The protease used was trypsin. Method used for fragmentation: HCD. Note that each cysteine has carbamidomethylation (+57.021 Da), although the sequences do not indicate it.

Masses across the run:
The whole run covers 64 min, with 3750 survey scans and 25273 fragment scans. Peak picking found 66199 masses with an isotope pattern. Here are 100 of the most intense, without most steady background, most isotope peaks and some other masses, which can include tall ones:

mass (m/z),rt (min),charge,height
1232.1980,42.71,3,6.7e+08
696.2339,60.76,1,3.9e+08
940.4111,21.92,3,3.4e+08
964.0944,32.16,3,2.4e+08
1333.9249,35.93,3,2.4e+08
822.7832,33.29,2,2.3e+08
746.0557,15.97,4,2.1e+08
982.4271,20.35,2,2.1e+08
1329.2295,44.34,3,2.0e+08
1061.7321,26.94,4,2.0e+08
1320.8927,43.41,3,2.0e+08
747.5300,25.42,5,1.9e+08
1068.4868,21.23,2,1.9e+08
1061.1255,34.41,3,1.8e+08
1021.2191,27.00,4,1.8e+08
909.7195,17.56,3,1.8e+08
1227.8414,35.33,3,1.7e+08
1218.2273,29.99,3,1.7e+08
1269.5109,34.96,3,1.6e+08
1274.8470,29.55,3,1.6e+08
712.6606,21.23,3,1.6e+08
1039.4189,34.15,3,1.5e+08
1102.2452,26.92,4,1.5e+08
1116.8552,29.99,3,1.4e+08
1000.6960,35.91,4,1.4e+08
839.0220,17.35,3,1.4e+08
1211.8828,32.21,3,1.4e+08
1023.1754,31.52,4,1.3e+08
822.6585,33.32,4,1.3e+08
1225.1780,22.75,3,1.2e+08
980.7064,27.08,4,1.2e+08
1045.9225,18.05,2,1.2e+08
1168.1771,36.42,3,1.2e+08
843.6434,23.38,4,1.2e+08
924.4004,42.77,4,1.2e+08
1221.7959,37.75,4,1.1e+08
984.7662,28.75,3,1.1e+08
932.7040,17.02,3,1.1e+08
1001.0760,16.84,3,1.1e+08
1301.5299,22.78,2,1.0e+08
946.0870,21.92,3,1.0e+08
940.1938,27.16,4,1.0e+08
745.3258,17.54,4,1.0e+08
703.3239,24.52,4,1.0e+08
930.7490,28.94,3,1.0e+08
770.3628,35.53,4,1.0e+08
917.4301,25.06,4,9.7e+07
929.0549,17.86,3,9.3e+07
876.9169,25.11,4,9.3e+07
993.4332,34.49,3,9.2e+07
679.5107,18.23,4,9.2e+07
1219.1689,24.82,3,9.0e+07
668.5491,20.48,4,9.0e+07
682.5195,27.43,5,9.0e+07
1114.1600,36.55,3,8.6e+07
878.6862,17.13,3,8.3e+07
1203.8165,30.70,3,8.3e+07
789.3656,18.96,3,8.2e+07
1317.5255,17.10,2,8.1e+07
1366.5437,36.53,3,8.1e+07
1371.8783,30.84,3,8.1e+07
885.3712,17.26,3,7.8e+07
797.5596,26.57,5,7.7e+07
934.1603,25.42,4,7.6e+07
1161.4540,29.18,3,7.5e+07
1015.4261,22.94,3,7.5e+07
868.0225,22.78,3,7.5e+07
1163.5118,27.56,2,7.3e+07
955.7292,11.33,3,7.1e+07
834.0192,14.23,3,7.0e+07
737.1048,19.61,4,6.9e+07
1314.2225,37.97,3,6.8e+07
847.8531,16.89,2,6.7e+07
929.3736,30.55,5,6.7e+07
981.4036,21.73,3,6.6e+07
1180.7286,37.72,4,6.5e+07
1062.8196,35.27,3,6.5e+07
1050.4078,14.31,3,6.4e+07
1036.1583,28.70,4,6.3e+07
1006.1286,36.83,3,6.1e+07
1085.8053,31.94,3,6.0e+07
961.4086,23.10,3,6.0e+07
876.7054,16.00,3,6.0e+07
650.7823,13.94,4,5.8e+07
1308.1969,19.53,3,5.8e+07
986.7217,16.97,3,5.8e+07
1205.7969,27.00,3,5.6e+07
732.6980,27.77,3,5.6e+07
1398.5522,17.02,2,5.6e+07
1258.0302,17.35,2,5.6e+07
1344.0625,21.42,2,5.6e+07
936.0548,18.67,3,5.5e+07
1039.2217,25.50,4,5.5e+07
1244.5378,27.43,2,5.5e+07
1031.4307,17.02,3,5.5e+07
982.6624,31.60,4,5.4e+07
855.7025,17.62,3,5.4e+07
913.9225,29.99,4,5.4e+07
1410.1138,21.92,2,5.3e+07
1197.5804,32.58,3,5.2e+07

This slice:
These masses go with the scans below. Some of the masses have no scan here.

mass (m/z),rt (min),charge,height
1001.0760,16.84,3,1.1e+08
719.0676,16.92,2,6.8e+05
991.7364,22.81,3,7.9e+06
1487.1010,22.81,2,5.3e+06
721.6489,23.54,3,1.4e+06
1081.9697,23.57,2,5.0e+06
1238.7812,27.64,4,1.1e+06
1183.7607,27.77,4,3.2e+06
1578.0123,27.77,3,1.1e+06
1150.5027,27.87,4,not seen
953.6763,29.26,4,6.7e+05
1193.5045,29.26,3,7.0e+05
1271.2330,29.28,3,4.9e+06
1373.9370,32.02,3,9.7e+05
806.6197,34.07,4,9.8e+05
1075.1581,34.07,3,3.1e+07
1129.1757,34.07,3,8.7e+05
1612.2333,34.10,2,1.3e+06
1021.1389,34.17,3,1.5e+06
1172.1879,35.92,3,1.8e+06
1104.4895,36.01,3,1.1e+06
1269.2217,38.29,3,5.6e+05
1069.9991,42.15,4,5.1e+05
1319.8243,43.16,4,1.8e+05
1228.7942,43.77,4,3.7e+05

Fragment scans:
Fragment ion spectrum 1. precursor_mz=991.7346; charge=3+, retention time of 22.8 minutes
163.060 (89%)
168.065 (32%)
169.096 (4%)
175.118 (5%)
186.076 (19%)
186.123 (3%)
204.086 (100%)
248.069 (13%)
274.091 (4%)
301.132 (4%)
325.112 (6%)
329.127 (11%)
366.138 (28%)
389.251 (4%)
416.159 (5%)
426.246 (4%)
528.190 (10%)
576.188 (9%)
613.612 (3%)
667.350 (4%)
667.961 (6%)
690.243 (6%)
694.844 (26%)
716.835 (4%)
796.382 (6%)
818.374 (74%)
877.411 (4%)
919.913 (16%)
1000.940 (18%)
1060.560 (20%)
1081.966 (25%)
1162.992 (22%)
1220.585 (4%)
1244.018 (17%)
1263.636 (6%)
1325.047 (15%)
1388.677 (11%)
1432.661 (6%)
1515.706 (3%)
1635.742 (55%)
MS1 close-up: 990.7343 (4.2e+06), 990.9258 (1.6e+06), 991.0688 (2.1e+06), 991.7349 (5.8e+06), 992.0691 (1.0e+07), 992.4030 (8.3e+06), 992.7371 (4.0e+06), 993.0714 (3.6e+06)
Potential peptides:
#1 SCPACPGSN(HexNAc2Hex7)ITIR 90%
Fragment assignments: ox HexNAc-2H2O 168.065, int(PA) 169.096, y1 175.118, ox HexNAc-H2O 186.076, y3-H2O 2+ 186.123, ox HexNAc 204.086, b2 248.069, int(CPA) 329.127, ox HexHexNAc 366.138, y3 389.251, b4 416.159, ox Hex2HexNAc 528.190, b5 576.188, Y2 3+ 613.612, Y0 2+ 716.835, Y1 2+ 818.374, Y2 2+ 919.913, Y3 2+ 1000.940, Y4 2+ 1081.966, Y5 2+ 1162.992, Y0 1432.661, Y1 1635.742

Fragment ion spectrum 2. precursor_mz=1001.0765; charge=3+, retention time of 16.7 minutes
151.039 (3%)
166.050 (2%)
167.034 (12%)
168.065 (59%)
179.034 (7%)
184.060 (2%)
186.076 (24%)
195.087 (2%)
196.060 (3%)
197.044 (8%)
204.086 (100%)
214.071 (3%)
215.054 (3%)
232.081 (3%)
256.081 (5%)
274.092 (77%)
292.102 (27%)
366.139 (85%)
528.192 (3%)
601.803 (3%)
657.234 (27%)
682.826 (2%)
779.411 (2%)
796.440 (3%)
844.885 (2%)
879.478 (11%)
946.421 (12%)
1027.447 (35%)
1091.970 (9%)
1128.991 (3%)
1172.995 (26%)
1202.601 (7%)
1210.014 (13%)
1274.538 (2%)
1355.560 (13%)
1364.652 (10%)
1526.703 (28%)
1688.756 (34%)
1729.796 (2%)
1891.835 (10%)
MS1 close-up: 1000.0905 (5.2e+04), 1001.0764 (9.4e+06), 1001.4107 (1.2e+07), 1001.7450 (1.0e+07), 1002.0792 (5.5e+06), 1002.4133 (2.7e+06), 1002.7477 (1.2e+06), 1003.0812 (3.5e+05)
Potential peptides: unassigned

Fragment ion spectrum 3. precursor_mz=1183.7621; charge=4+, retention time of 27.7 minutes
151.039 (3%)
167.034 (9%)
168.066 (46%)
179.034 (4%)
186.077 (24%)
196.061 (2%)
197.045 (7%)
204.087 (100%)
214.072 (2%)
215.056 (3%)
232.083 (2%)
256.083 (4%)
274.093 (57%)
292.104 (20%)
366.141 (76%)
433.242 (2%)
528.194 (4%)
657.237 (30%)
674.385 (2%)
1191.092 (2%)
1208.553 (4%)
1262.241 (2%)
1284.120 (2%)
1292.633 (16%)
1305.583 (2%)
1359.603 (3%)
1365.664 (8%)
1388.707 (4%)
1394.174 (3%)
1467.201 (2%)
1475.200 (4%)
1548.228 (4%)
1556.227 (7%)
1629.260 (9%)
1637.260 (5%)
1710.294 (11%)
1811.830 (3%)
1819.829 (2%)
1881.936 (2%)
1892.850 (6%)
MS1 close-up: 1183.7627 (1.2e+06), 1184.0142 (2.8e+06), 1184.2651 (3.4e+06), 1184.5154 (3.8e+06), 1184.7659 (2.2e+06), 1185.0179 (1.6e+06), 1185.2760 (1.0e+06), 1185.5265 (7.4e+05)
Potential peptides: no reliable match

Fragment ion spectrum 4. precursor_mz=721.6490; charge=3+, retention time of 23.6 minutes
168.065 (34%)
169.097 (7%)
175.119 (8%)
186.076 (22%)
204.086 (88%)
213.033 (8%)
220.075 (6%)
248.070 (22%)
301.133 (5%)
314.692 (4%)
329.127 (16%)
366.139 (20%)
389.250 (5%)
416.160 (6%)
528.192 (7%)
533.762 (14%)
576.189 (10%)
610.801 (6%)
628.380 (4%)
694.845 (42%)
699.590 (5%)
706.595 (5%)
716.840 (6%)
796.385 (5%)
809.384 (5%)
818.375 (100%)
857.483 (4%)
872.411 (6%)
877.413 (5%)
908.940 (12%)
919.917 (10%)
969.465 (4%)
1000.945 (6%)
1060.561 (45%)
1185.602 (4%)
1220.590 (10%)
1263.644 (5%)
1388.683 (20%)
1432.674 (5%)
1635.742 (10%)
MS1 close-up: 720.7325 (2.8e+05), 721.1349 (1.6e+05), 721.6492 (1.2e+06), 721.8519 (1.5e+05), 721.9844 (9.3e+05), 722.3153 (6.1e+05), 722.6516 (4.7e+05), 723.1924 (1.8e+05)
Potential peptides:
#1 SCPACPGSN(HexNAc2Hex2)ITIR 90%
Fragment assignments: ox HexNAc-2H2O 168.065, int(PA) 169.097, y1 175.119, ox HexNAc-H2O 186.076, ox HexNAc 204.086, a2 220.075, b2 248.070, int(CPA) 329.127, ox HexHexNAc 366.139, y3 389.250, b4 416.160, ox Hex2HexNAc 528.192, b5 576.189, Y0 2+ 716.840, Y1 2+ 818.375, y8 857.483, Y2 2+ 919.917, Y3 2+ 1000.945, y11 1185.602, Y0 1432.674, Y1 1635.742

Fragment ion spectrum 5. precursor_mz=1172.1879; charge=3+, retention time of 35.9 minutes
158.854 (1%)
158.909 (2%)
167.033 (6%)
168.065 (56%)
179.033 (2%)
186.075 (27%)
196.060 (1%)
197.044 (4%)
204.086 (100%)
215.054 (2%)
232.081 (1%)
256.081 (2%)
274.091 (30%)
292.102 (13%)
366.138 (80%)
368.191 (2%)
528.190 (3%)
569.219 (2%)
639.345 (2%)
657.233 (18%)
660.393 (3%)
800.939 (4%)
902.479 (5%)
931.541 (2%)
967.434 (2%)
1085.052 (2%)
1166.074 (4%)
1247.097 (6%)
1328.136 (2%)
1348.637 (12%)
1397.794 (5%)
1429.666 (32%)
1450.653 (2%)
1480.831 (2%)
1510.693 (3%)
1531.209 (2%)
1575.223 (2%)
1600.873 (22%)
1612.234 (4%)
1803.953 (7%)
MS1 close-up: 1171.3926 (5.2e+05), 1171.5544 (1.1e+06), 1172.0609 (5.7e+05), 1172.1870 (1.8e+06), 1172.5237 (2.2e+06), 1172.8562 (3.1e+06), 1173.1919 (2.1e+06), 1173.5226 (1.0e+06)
Potential peptides:
#1 VPGN(HexNAc5Hex5NeuAc1)VTAVLGETLK 90%
Fragment assignments: ox HexNAc-2H2O 168.065, ox HexNAc-H2O 186.075, ox HexNAc 204.086, ox NeuAc-H2O 274.091, ox NeuAc 292.102, ox HexHexNAc 366.138, b4 368.191, ox Hex2HexNAc 528.190, b7 639.345, ox HexHexNAcNeuAc 657.233, y6 660.393, Y1 2+ 800.939, Y2 2+ 902.479, y9 931.541, Y0 1397.794, Y1 1600.873, Y2 1803.953

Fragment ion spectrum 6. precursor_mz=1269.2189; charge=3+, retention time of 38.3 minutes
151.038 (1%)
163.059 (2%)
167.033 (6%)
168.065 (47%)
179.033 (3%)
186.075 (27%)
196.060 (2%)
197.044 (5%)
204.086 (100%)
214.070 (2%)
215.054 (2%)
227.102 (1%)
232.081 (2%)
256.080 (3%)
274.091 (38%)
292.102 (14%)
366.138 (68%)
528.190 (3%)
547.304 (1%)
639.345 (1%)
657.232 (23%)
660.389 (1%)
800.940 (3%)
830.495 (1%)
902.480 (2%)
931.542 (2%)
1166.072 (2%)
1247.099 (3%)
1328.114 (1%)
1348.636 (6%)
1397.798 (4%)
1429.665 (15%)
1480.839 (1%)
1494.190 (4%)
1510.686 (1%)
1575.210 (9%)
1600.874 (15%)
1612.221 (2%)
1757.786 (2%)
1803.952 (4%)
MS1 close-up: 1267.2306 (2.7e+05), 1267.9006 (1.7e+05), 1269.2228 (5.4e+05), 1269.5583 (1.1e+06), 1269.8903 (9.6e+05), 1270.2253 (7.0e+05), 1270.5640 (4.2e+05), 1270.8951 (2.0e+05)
Potential peptides:
#1 VPGN(HexNAc5Hex5NeuAc2)VTAVLGETLK 90%
Fragment assignments: ox HexNAc-2H2O 168.065, ox HexNAc-H2O 186.075, ox HexNAc 204.086, ox NeuAc-H2O 274.091, ox NeuAc 292.102, ox HexHexNAc 366.138, ox Hex2HexNAc 528.190, y5 547.304, b7 639.345, ox HexHexNAcNeuAc 657.232, y6 660.389, Y1 2+ 800.940, y8 830.495, Y2 2+ 902.480, y9 931.542, Y0 1397.798, Y1 1600.874, Y2 1803.952

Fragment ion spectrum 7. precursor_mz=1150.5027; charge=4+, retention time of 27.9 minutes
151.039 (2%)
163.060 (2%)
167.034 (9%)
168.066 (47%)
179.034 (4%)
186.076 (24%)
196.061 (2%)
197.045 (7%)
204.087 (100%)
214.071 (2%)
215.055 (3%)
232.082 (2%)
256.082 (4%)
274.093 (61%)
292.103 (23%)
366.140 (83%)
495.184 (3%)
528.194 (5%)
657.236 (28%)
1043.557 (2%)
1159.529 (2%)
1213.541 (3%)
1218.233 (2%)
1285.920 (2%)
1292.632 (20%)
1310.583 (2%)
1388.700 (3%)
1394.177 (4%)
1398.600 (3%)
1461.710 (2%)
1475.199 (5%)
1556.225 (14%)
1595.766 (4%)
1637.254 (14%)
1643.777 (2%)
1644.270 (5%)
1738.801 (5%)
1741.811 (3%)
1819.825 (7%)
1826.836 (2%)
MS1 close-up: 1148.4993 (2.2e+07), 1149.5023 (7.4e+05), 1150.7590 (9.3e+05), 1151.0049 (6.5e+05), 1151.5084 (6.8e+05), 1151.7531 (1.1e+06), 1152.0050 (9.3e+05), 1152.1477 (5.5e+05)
Potential peptides: unidentified

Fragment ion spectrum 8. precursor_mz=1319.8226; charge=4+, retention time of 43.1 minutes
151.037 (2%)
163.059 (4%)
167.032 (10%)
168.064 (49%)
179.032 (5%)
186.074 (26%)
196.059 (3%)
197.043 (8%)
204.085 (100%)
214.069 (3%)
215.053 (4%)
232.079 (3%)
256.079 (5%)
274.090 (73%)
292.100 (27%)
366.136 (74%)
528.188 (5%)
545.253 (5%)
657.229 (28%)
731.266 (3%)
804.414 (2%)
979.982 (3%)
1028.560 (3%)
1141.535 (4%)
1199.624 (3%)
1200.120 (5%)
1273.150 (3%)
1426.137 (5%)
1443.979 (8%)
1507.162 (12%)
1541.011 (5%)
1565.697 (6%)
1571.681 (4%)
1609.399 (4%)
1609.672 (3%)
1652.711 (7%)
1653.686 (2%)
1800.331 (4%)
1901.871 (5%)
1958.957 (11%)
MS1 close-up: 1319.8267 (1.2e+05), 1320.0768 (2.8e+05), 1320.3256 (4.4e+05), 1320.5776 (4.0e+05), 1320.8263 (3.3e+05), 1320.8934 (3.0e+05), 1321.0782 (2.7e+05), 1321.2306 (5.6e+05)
Potential peptides: unknown

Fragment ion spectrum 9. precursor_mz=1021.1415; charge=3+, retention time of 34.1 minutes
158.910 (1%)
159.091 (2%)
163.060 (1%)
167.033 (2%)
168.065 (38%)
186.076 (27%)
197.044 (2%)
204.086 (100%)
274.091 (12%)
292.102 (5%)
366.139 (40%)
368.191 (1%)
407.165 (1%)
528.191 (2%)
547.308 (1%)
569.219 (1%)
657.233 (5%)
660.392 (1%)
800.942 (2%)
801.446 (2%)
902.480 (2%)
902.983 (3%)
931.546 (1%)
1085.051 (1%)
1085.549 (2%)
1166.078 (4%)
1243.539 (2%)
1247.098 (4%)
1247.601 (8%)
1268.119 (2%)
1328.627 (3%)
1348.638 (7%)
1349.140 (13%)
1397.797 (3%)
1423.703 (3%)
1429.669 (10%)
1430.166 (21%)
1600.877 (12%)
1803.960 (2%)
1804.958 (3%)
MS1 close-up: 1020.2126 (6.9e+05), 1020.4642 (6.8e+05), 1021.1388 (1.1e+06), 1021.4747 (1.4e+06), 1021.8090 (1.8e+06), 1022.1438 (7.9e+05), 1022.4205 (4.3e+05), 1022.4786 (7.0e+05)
Potential peptides:
#1 VPGNVTAVLGETLK carrying about 1664 Da of N-glycan of unsettled composition 90%
Fragment assignments: ox HexNAc-2H2O 168.065, ox HexNAc-H2O 186.076, ox HexNAc 204.086, ox HexHexNAc 366.139, b4 368.191, ox Hex2HexNAc 528.191, y5 547.308, y6 660.392, Y1 2+ 800.942, Y1 2+ isotope 801.446, Y2 2+ 902.480, Y2 2+ isotope 902.983, y9 931.546, Y0 1397.797, Y1 1600.877, Y2 1803.960, Y2 isotope 1804.958

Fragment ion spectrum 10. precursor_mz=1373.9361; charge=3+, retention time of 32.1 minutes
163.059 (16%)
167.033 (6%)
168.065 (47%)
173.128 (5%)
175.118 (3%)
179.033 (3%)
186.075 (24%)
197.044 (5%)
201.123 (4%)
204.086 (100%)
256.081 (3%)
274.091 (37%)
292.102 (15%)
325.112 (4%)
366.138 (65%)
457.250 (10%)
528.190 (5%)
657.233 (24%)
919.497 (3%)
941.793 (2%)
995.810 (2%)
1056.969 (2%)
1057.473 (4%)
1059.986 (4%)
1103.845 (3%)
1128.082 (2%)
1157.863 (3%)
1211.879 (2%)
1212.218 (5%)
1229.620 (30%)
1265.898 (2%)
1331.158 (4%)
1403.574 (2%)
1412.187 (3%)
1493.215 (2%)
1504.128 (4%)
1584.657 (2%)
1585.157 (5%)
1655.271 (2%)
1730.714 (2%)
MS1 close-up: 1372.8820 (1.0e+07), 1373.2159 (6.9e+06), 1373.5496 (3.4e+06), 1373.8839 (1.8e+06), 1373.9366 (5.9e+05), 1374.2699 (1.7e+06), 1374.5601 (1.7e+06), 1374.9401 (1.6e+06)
Potential peptides:
#1 TVLTPATNHMGNVTFTIPANR carrying about 1865 Da of N-glycan of unsettled composition 90%
Fragment assignments: ox HexNAc-2H2O 168.065, a2 173.128, y1 175.118, ox HexNAc-H2O 186.075, b2 201.123, ox HexNAc 204.086, ox HexHexNAc 366.138, y4 457.250, ox Hex2HexNAc 528.190, y8 919.497, Y3 3+ 941.793, Y4 3+ 995.810, Y0 2+ 1128.082, Y1 2+ 1229.620, Y2 2+ 1331.158, Y3 2+ 1412.187, Y4 2+ 1493.215

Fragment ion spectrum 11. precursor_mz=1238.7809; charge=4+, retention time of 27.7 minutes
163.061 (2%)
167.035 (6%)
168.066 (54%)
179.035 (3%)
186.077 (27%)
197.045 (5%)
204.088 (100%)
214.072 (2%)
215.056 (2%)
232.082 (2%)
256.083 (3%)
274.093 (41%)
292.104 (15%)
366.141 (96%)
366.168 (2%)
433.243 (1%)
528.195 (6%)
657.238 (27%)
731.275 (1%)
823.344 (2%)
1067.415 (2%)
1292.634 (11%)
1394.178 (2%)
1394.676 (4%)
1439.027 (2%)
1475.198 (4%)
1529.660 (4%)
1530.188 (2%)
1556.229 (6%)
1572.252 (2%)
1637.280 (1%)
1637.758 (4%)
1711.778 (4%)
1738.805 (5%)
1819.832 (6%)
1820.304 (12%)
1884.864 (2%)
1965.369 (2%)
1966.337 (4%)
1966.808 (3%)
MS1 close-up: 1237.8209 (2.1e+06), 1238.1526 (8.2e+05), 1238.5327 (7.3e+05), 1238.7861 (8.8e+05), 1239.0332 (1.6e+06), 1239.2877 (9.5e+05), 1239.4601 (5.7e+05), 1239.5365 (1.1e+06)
Potential peptides: no reliable match

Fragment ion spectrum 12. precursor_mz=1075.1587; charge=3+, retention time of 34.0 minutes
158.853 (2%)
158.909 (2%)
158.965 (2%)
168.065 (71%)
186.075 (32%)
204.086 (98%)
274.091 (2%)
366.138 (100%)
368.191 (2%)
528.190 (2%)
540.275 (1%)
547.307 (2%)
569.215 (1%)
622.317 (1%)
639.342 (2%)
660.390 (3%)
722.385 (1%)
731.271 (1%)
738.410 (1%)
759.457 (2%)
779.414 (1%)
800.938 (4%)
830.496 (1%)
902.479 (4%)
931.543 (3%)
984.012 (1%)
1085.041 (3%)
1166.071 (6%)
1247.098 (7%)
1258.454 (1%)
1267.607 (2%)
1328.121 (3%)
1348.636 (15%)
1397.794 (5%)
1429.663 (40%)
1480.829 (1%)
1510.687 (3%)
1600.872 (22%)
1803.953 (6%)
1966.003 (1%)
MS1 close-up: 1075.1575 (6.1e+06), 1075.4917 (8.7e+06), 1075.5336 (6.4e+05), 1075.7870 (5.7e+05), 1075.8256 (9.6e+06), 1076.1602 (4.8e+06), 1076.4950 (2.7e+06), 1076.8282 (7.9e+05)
Potential peptides:
#1 VPGN(HexNAc5Hex5)VTAVLGETLK 90%
Fragment assignments: ox HexNAc-2H2O 168.065, ox HexNAc-H2O 186.075, ox HexNAc 204.086, ox HexHexNAc 366.138, b4 368.191, ox Hex2HexNAc 528.190, int(PGNVTA) 540.275, y5 547.307, b7-NH3 622.317, b7 639.342, y6 660.390, b8 738.410, y7 759.457, Y1 2+ 800.938, y8 830.496, Y2 2+ 902.479, y9 931.543, Y0 1397.794, Y1 1600.872, Y2 1803.953, Y3 1966.003

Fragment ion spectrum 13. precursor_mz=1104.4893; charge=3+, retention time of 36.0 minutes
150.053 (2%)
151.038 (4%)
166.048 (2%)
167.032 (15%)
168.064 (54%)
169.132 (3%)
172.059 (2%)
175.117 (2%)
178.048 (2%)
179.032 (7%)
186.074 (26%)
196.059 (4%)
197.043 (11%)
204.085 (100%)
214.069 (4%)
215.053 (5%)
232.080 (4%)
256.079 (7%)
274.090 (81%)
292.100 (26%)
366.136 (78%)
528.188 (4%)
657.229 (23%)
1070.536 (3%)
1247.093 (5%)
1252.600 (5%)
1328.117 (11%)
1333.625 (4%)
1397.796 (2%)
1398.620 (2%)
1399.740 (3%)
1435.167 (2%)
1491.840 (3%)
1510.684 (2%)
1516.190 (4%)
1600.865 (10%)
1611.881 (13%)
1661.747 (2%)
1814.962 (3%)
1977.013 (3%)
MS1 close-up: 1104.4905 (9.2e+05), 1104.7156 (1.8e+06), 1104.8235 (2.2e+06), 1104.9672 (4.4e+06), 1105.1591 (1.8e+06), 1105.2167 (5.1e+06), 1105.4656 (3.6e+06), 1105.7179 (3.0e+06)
Potential peptides: unknown

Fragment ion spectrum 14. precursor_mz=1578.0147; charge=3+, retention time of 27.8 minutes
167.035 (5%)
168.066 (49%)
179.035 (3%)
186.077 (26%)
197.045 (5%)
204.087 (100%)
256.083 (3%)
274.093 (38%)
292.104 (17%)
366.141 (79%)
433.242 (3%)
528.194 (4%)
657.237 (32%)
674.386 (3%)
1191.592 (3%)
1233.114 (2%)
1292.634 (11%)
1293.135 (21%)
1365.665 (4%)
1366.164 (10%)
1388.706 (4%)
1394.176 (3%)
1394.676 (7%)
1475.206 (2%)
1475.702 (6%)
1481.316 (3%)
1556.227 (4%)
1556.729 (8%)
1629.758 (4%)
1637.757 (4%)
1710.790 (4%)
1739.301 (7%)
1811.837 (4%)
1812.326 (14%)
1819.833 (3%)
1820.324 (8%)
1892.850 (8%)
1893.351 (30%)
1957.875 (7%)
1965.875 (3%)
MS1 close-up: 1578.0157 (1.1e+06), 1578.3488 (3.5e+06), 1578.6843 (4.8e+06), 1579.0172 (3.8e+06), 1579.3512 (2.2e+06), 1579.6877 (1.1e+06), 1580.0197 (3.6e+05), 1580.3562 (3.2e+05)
Potential peptides: unidentified

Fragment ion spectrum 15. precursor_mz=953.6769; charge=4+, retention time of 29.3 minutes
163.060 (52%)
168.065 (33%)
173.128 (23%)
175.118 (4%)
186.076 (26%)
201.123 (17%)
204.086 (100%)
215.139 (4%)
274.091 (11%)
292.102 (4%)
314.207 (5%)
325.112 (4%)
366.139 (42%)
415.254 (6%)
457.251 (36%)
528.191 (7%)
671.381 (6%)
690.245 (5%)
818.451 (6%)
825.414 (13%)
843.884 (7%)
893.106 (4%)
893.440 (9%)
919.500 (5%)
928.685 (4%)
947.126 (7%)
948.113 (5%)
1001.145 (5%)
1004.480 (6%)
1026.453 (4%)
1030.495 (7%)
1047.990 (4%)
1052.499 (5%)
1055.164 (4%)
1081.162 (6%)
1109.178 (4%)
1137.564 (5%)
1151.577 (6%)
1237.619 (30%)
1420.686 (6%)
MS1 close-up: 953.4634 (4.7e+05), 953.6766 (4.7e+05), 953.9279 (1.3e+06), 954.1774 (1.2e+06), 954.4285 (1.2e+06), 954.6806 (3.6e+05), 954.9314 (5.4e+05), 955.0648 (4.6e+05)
Potential peptides:
#1 TVLTPATNHM(ox)GNVTFTIPANR plus an N-glycan near 1541 Da; its composition is open 90%
Fragment assignments: ox HexNAc-2H2O 168.065, a2 173.128, y1 175.118, ox HexNAc-H2O 186.076, b2 201.123, ox HexNAc 204.086, int(LT) 215.139, b3 314.207, ox HexHexNAc 366.139, b4 415.254, y4 457.251, ox Hex2HexNAc 528.191, y6 671.381, y7 818.451, Y1 3+ 825.414, Y2 3+ 893.106, Y2 3+ isotope 893.440, y8 919.500, Y3 3+ 947.126, Y4 3+ 1001.145, Y5 3+ 1055.164, Y1 2+ 1237.619

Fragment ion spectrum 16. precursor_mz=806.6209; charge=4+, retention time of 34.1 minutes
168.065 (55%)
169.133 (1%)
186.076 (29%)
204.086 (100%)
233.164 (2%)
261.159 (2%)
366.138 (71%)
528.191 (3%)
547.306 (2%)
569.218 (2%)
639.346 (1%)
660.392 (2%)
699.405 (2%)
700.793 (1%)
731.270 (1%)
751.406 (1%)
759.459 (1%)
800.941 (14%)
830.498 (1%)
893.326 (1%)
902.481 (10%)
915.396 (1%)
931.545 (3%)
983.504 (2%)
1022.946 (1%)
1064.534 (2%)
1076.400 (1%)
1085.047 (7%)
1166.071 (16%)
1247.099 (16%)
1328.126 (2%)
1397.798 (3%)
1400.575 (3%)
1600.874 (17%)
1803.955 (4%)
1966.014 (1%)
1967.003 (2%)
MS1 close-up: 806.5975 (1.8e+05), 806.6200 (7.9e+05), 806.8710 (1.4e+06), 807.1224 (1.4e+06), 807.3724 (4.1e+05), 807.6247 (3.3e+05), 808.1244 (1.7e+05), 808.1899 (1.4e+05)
Potential peptides:
#1 VPGN(HexNAc5Hex5)VTAVLGETLK 90%
Fragment assignments: ox HexNAc-2H2O 168.065, a2 169.133, ox HexNAc-H2O 186.076, ox HexNAc 204.086, ox HexHexNAc 366.138, ox Hex2HexNAc 528.191, y5 547.306, b7 639.346, y6 660.392, Y0 2+ 699.405, y7 759.459, Y1 2+ 800.941, y8 830.498, Y2 2+ 902.481, y9 931.545, Y3 2+ 983.504, Y4 2+ 1064.534, Y0 1397.798, Y1 1600.874, Y2 1803.955, Y3 1966.014, Y3 isotope 1967.003

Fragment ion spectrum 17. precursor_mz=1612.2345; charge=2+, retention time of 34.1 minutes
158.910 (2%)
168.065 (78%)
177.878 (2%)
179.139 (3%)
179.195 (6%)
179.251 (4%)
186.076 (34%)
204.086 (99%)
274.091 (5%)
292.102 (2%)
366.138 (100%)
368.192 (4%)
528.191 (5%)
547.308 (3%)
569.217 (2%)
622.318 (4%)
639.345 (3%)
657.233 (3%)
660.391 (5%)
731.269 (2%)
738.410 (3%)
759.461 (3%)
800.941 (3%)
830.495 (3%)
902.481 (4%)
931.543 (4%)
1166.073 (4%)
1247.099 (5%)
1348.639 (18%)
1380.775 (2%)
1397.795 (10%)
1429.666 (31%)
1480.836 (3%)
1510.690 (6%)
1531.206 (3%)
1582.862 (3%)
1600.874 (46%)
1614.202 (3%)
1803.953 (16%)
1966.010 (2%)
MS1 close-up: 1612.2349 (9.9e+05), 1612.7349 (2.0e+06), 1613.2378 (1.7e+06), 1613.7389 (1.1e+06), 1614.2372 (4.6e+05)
Potential peptides:
#1 VPGNVTAVLGETLK plus an N-glycan near 1826 Da; its composition is open 90%
Fragment assignments: ox HexNAc-2H2O 168.065, ox HexNAc-H2O 186.076, ox HexNAc 204.086, ox HexHexNAc 366.138, b4 368.192, ox Hex2HexNAc 528.191, y5 547.308, b7-NH3 622.318, b7 639.345, y6 660.391, b8 738.410, y7 759.461, Y1 2+ 800.941, y8 830.495, Y2 2+ 902.481, y9 931.543, Y0 1397.795, Y1 1600.874, Y2 1803.953, Y3 1966.010

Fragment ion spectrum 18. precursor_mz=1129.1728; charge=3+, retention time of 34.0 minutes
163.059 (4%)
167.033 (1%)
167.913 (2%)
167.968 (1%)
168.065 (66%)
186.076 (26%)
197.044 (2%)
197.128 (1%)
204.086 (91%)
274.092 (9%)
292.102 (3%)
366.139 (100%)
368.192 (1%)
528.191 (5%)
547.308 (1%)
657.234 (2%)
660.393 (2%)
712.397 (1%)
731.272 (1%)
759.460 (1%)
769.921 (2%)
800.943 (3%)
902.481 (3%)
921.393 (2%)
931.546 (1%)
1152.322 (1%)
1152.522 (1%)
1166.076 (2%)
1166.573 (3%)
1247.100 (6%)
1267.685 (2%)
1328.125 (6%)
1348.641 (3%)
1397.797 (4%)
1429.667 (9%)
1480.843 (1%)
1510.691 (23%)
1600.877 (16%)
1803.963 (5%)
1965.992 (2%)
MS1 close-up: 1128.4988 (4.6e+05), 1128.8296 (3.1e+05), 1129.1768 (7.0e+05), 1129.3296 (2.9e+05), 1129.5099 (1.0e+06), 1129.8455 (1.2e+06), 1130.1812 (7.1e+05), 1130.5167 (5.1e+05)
Potential peptides:
#1 VPGNVTAVLGETLK plus an N-glycan near 1988 Da; its composition is open 90%
Fragment assignments: ox HexNAc-2H2O 168.065, ox HexNAc-H2O 186.076, b2 197.128, ox HexNAc 204.086, ox HexHexNAc 366.139, b4 368.192, ox Hex2HexNAc 528.191, y5 547.308, y6 660.393, y7 759.460, Y1 2+ 800.943, Y2 2+ 902.481, y9 931.546, Y0 1397.797, Y1 1600.877, Y2 1803.963

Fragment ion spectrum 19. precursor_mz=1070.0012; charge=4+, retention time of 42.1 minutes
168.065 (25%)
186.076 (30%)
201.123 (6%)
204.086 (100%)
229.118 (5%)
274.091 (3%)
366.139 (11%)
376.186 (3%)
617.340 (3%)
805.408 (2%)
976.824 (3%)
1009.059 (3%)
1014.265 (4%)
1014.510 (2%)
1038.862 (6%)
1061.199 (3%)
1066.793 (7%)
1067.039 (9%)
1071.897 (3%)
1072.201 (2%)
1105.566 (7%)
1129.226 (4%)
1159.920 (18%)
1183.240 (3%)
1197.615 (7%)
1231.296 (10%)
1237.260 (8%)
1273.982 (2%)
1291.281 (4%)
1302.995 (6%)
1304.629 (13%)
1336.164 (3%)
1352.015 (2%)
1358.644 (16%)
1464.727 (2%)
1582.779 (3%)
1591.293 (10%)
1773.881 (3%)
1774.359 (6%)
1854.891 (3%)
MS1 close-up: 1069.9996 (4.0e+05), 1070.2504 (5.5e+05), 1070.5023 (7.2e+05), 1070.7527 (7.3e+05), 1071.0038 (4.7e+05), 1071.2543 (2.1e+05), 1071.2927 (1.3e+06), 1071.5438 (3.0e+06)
Potential peptides: not identified

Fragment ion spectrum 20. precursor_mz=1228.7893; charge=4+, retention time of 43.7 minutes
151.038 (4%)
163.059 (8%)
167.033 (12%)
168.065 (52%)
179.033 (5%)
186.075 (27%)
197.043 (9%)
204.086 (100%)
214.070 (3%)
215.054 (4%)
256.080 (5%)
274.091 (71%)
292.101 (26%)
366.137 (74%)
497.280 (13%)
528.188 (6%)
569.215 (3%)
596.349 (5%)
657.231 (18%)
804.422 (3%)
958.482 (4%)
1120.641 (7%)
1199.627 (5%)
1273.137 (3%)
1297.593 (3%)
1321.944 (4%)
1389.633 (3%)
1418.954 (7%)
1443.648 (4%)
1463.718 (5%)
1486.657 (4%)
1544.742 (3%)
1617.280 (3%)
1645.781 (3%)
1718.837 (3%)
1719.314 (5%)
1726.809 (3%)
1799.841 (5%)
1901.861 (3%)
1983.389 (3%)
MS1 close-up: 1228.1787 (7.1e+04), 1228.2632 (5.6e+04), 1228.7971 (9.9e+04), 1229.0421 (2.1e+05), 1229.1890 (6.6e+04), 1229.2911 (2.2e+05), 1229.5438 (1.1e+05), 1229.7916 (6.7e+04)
Potential peptides: not identified

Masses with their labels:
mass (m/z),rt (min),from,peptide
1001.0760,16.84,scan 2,no label
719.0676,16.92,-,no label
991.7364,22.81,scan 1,SCPACPGSN(HexNAc2Hex7)ITIR
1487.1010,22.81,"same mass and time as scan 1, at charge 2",SCPACPGSN(HexNAc2Hex7)ITIR
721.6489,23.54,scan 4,SCPACPGSN(HexNAc2Hex2)ITIR
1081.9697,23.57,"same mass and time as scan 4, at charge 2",SCPACPGSN(HexNAc2Hex2)ITIR
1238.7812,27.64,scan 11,no label
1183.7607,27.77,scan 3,no label
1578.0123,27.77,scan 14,no label
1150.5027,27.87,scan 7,no label
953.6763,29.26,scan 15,TVLTPATNHM(ox)GNVTFTIPANR plus an N-glycan near 1541 Da; its composition is open
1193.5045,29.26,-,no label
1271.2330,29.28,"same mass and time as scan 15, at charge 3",TVLTPATNHM(ox)GNVTFTIPANR carrying about 1541 Da of N-glycan of unsettled composition
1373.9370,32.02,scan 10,TVLTPATNHMGNVTFTIPANR plus an N-glycan near 1865 Da; its composition is open
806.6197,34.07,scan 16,VPGN(HexNAc5Hex5)VTAVLGETLK
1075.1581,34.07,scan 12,VPGN(HexNAc5Hex5)VTAVLGETLK
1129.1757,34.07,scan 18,"VPGNVTAVLGETLK, glycosylated (about 1988 Da of glycan, composition uncertain)"
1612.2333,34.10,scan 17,VPGNVTAVLGETLK carrying about 1826 Da of N-glycan of unsettled composition
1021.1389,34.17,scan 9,"VPGNVTAVLGETLK with an N-glycan of about 1664 Da, composition not settled"
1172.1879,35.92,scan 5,VPGN(HexNAc5Hex5NeuAc1)VTAVLGETLK
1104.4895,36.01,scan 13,no label
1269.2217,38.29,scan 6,VPGN(HexNAc5Hex5NeuAc2)VTAVLGETLK
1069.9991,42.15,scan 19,no label
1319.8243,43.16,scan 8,no label
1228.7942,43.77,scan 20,no label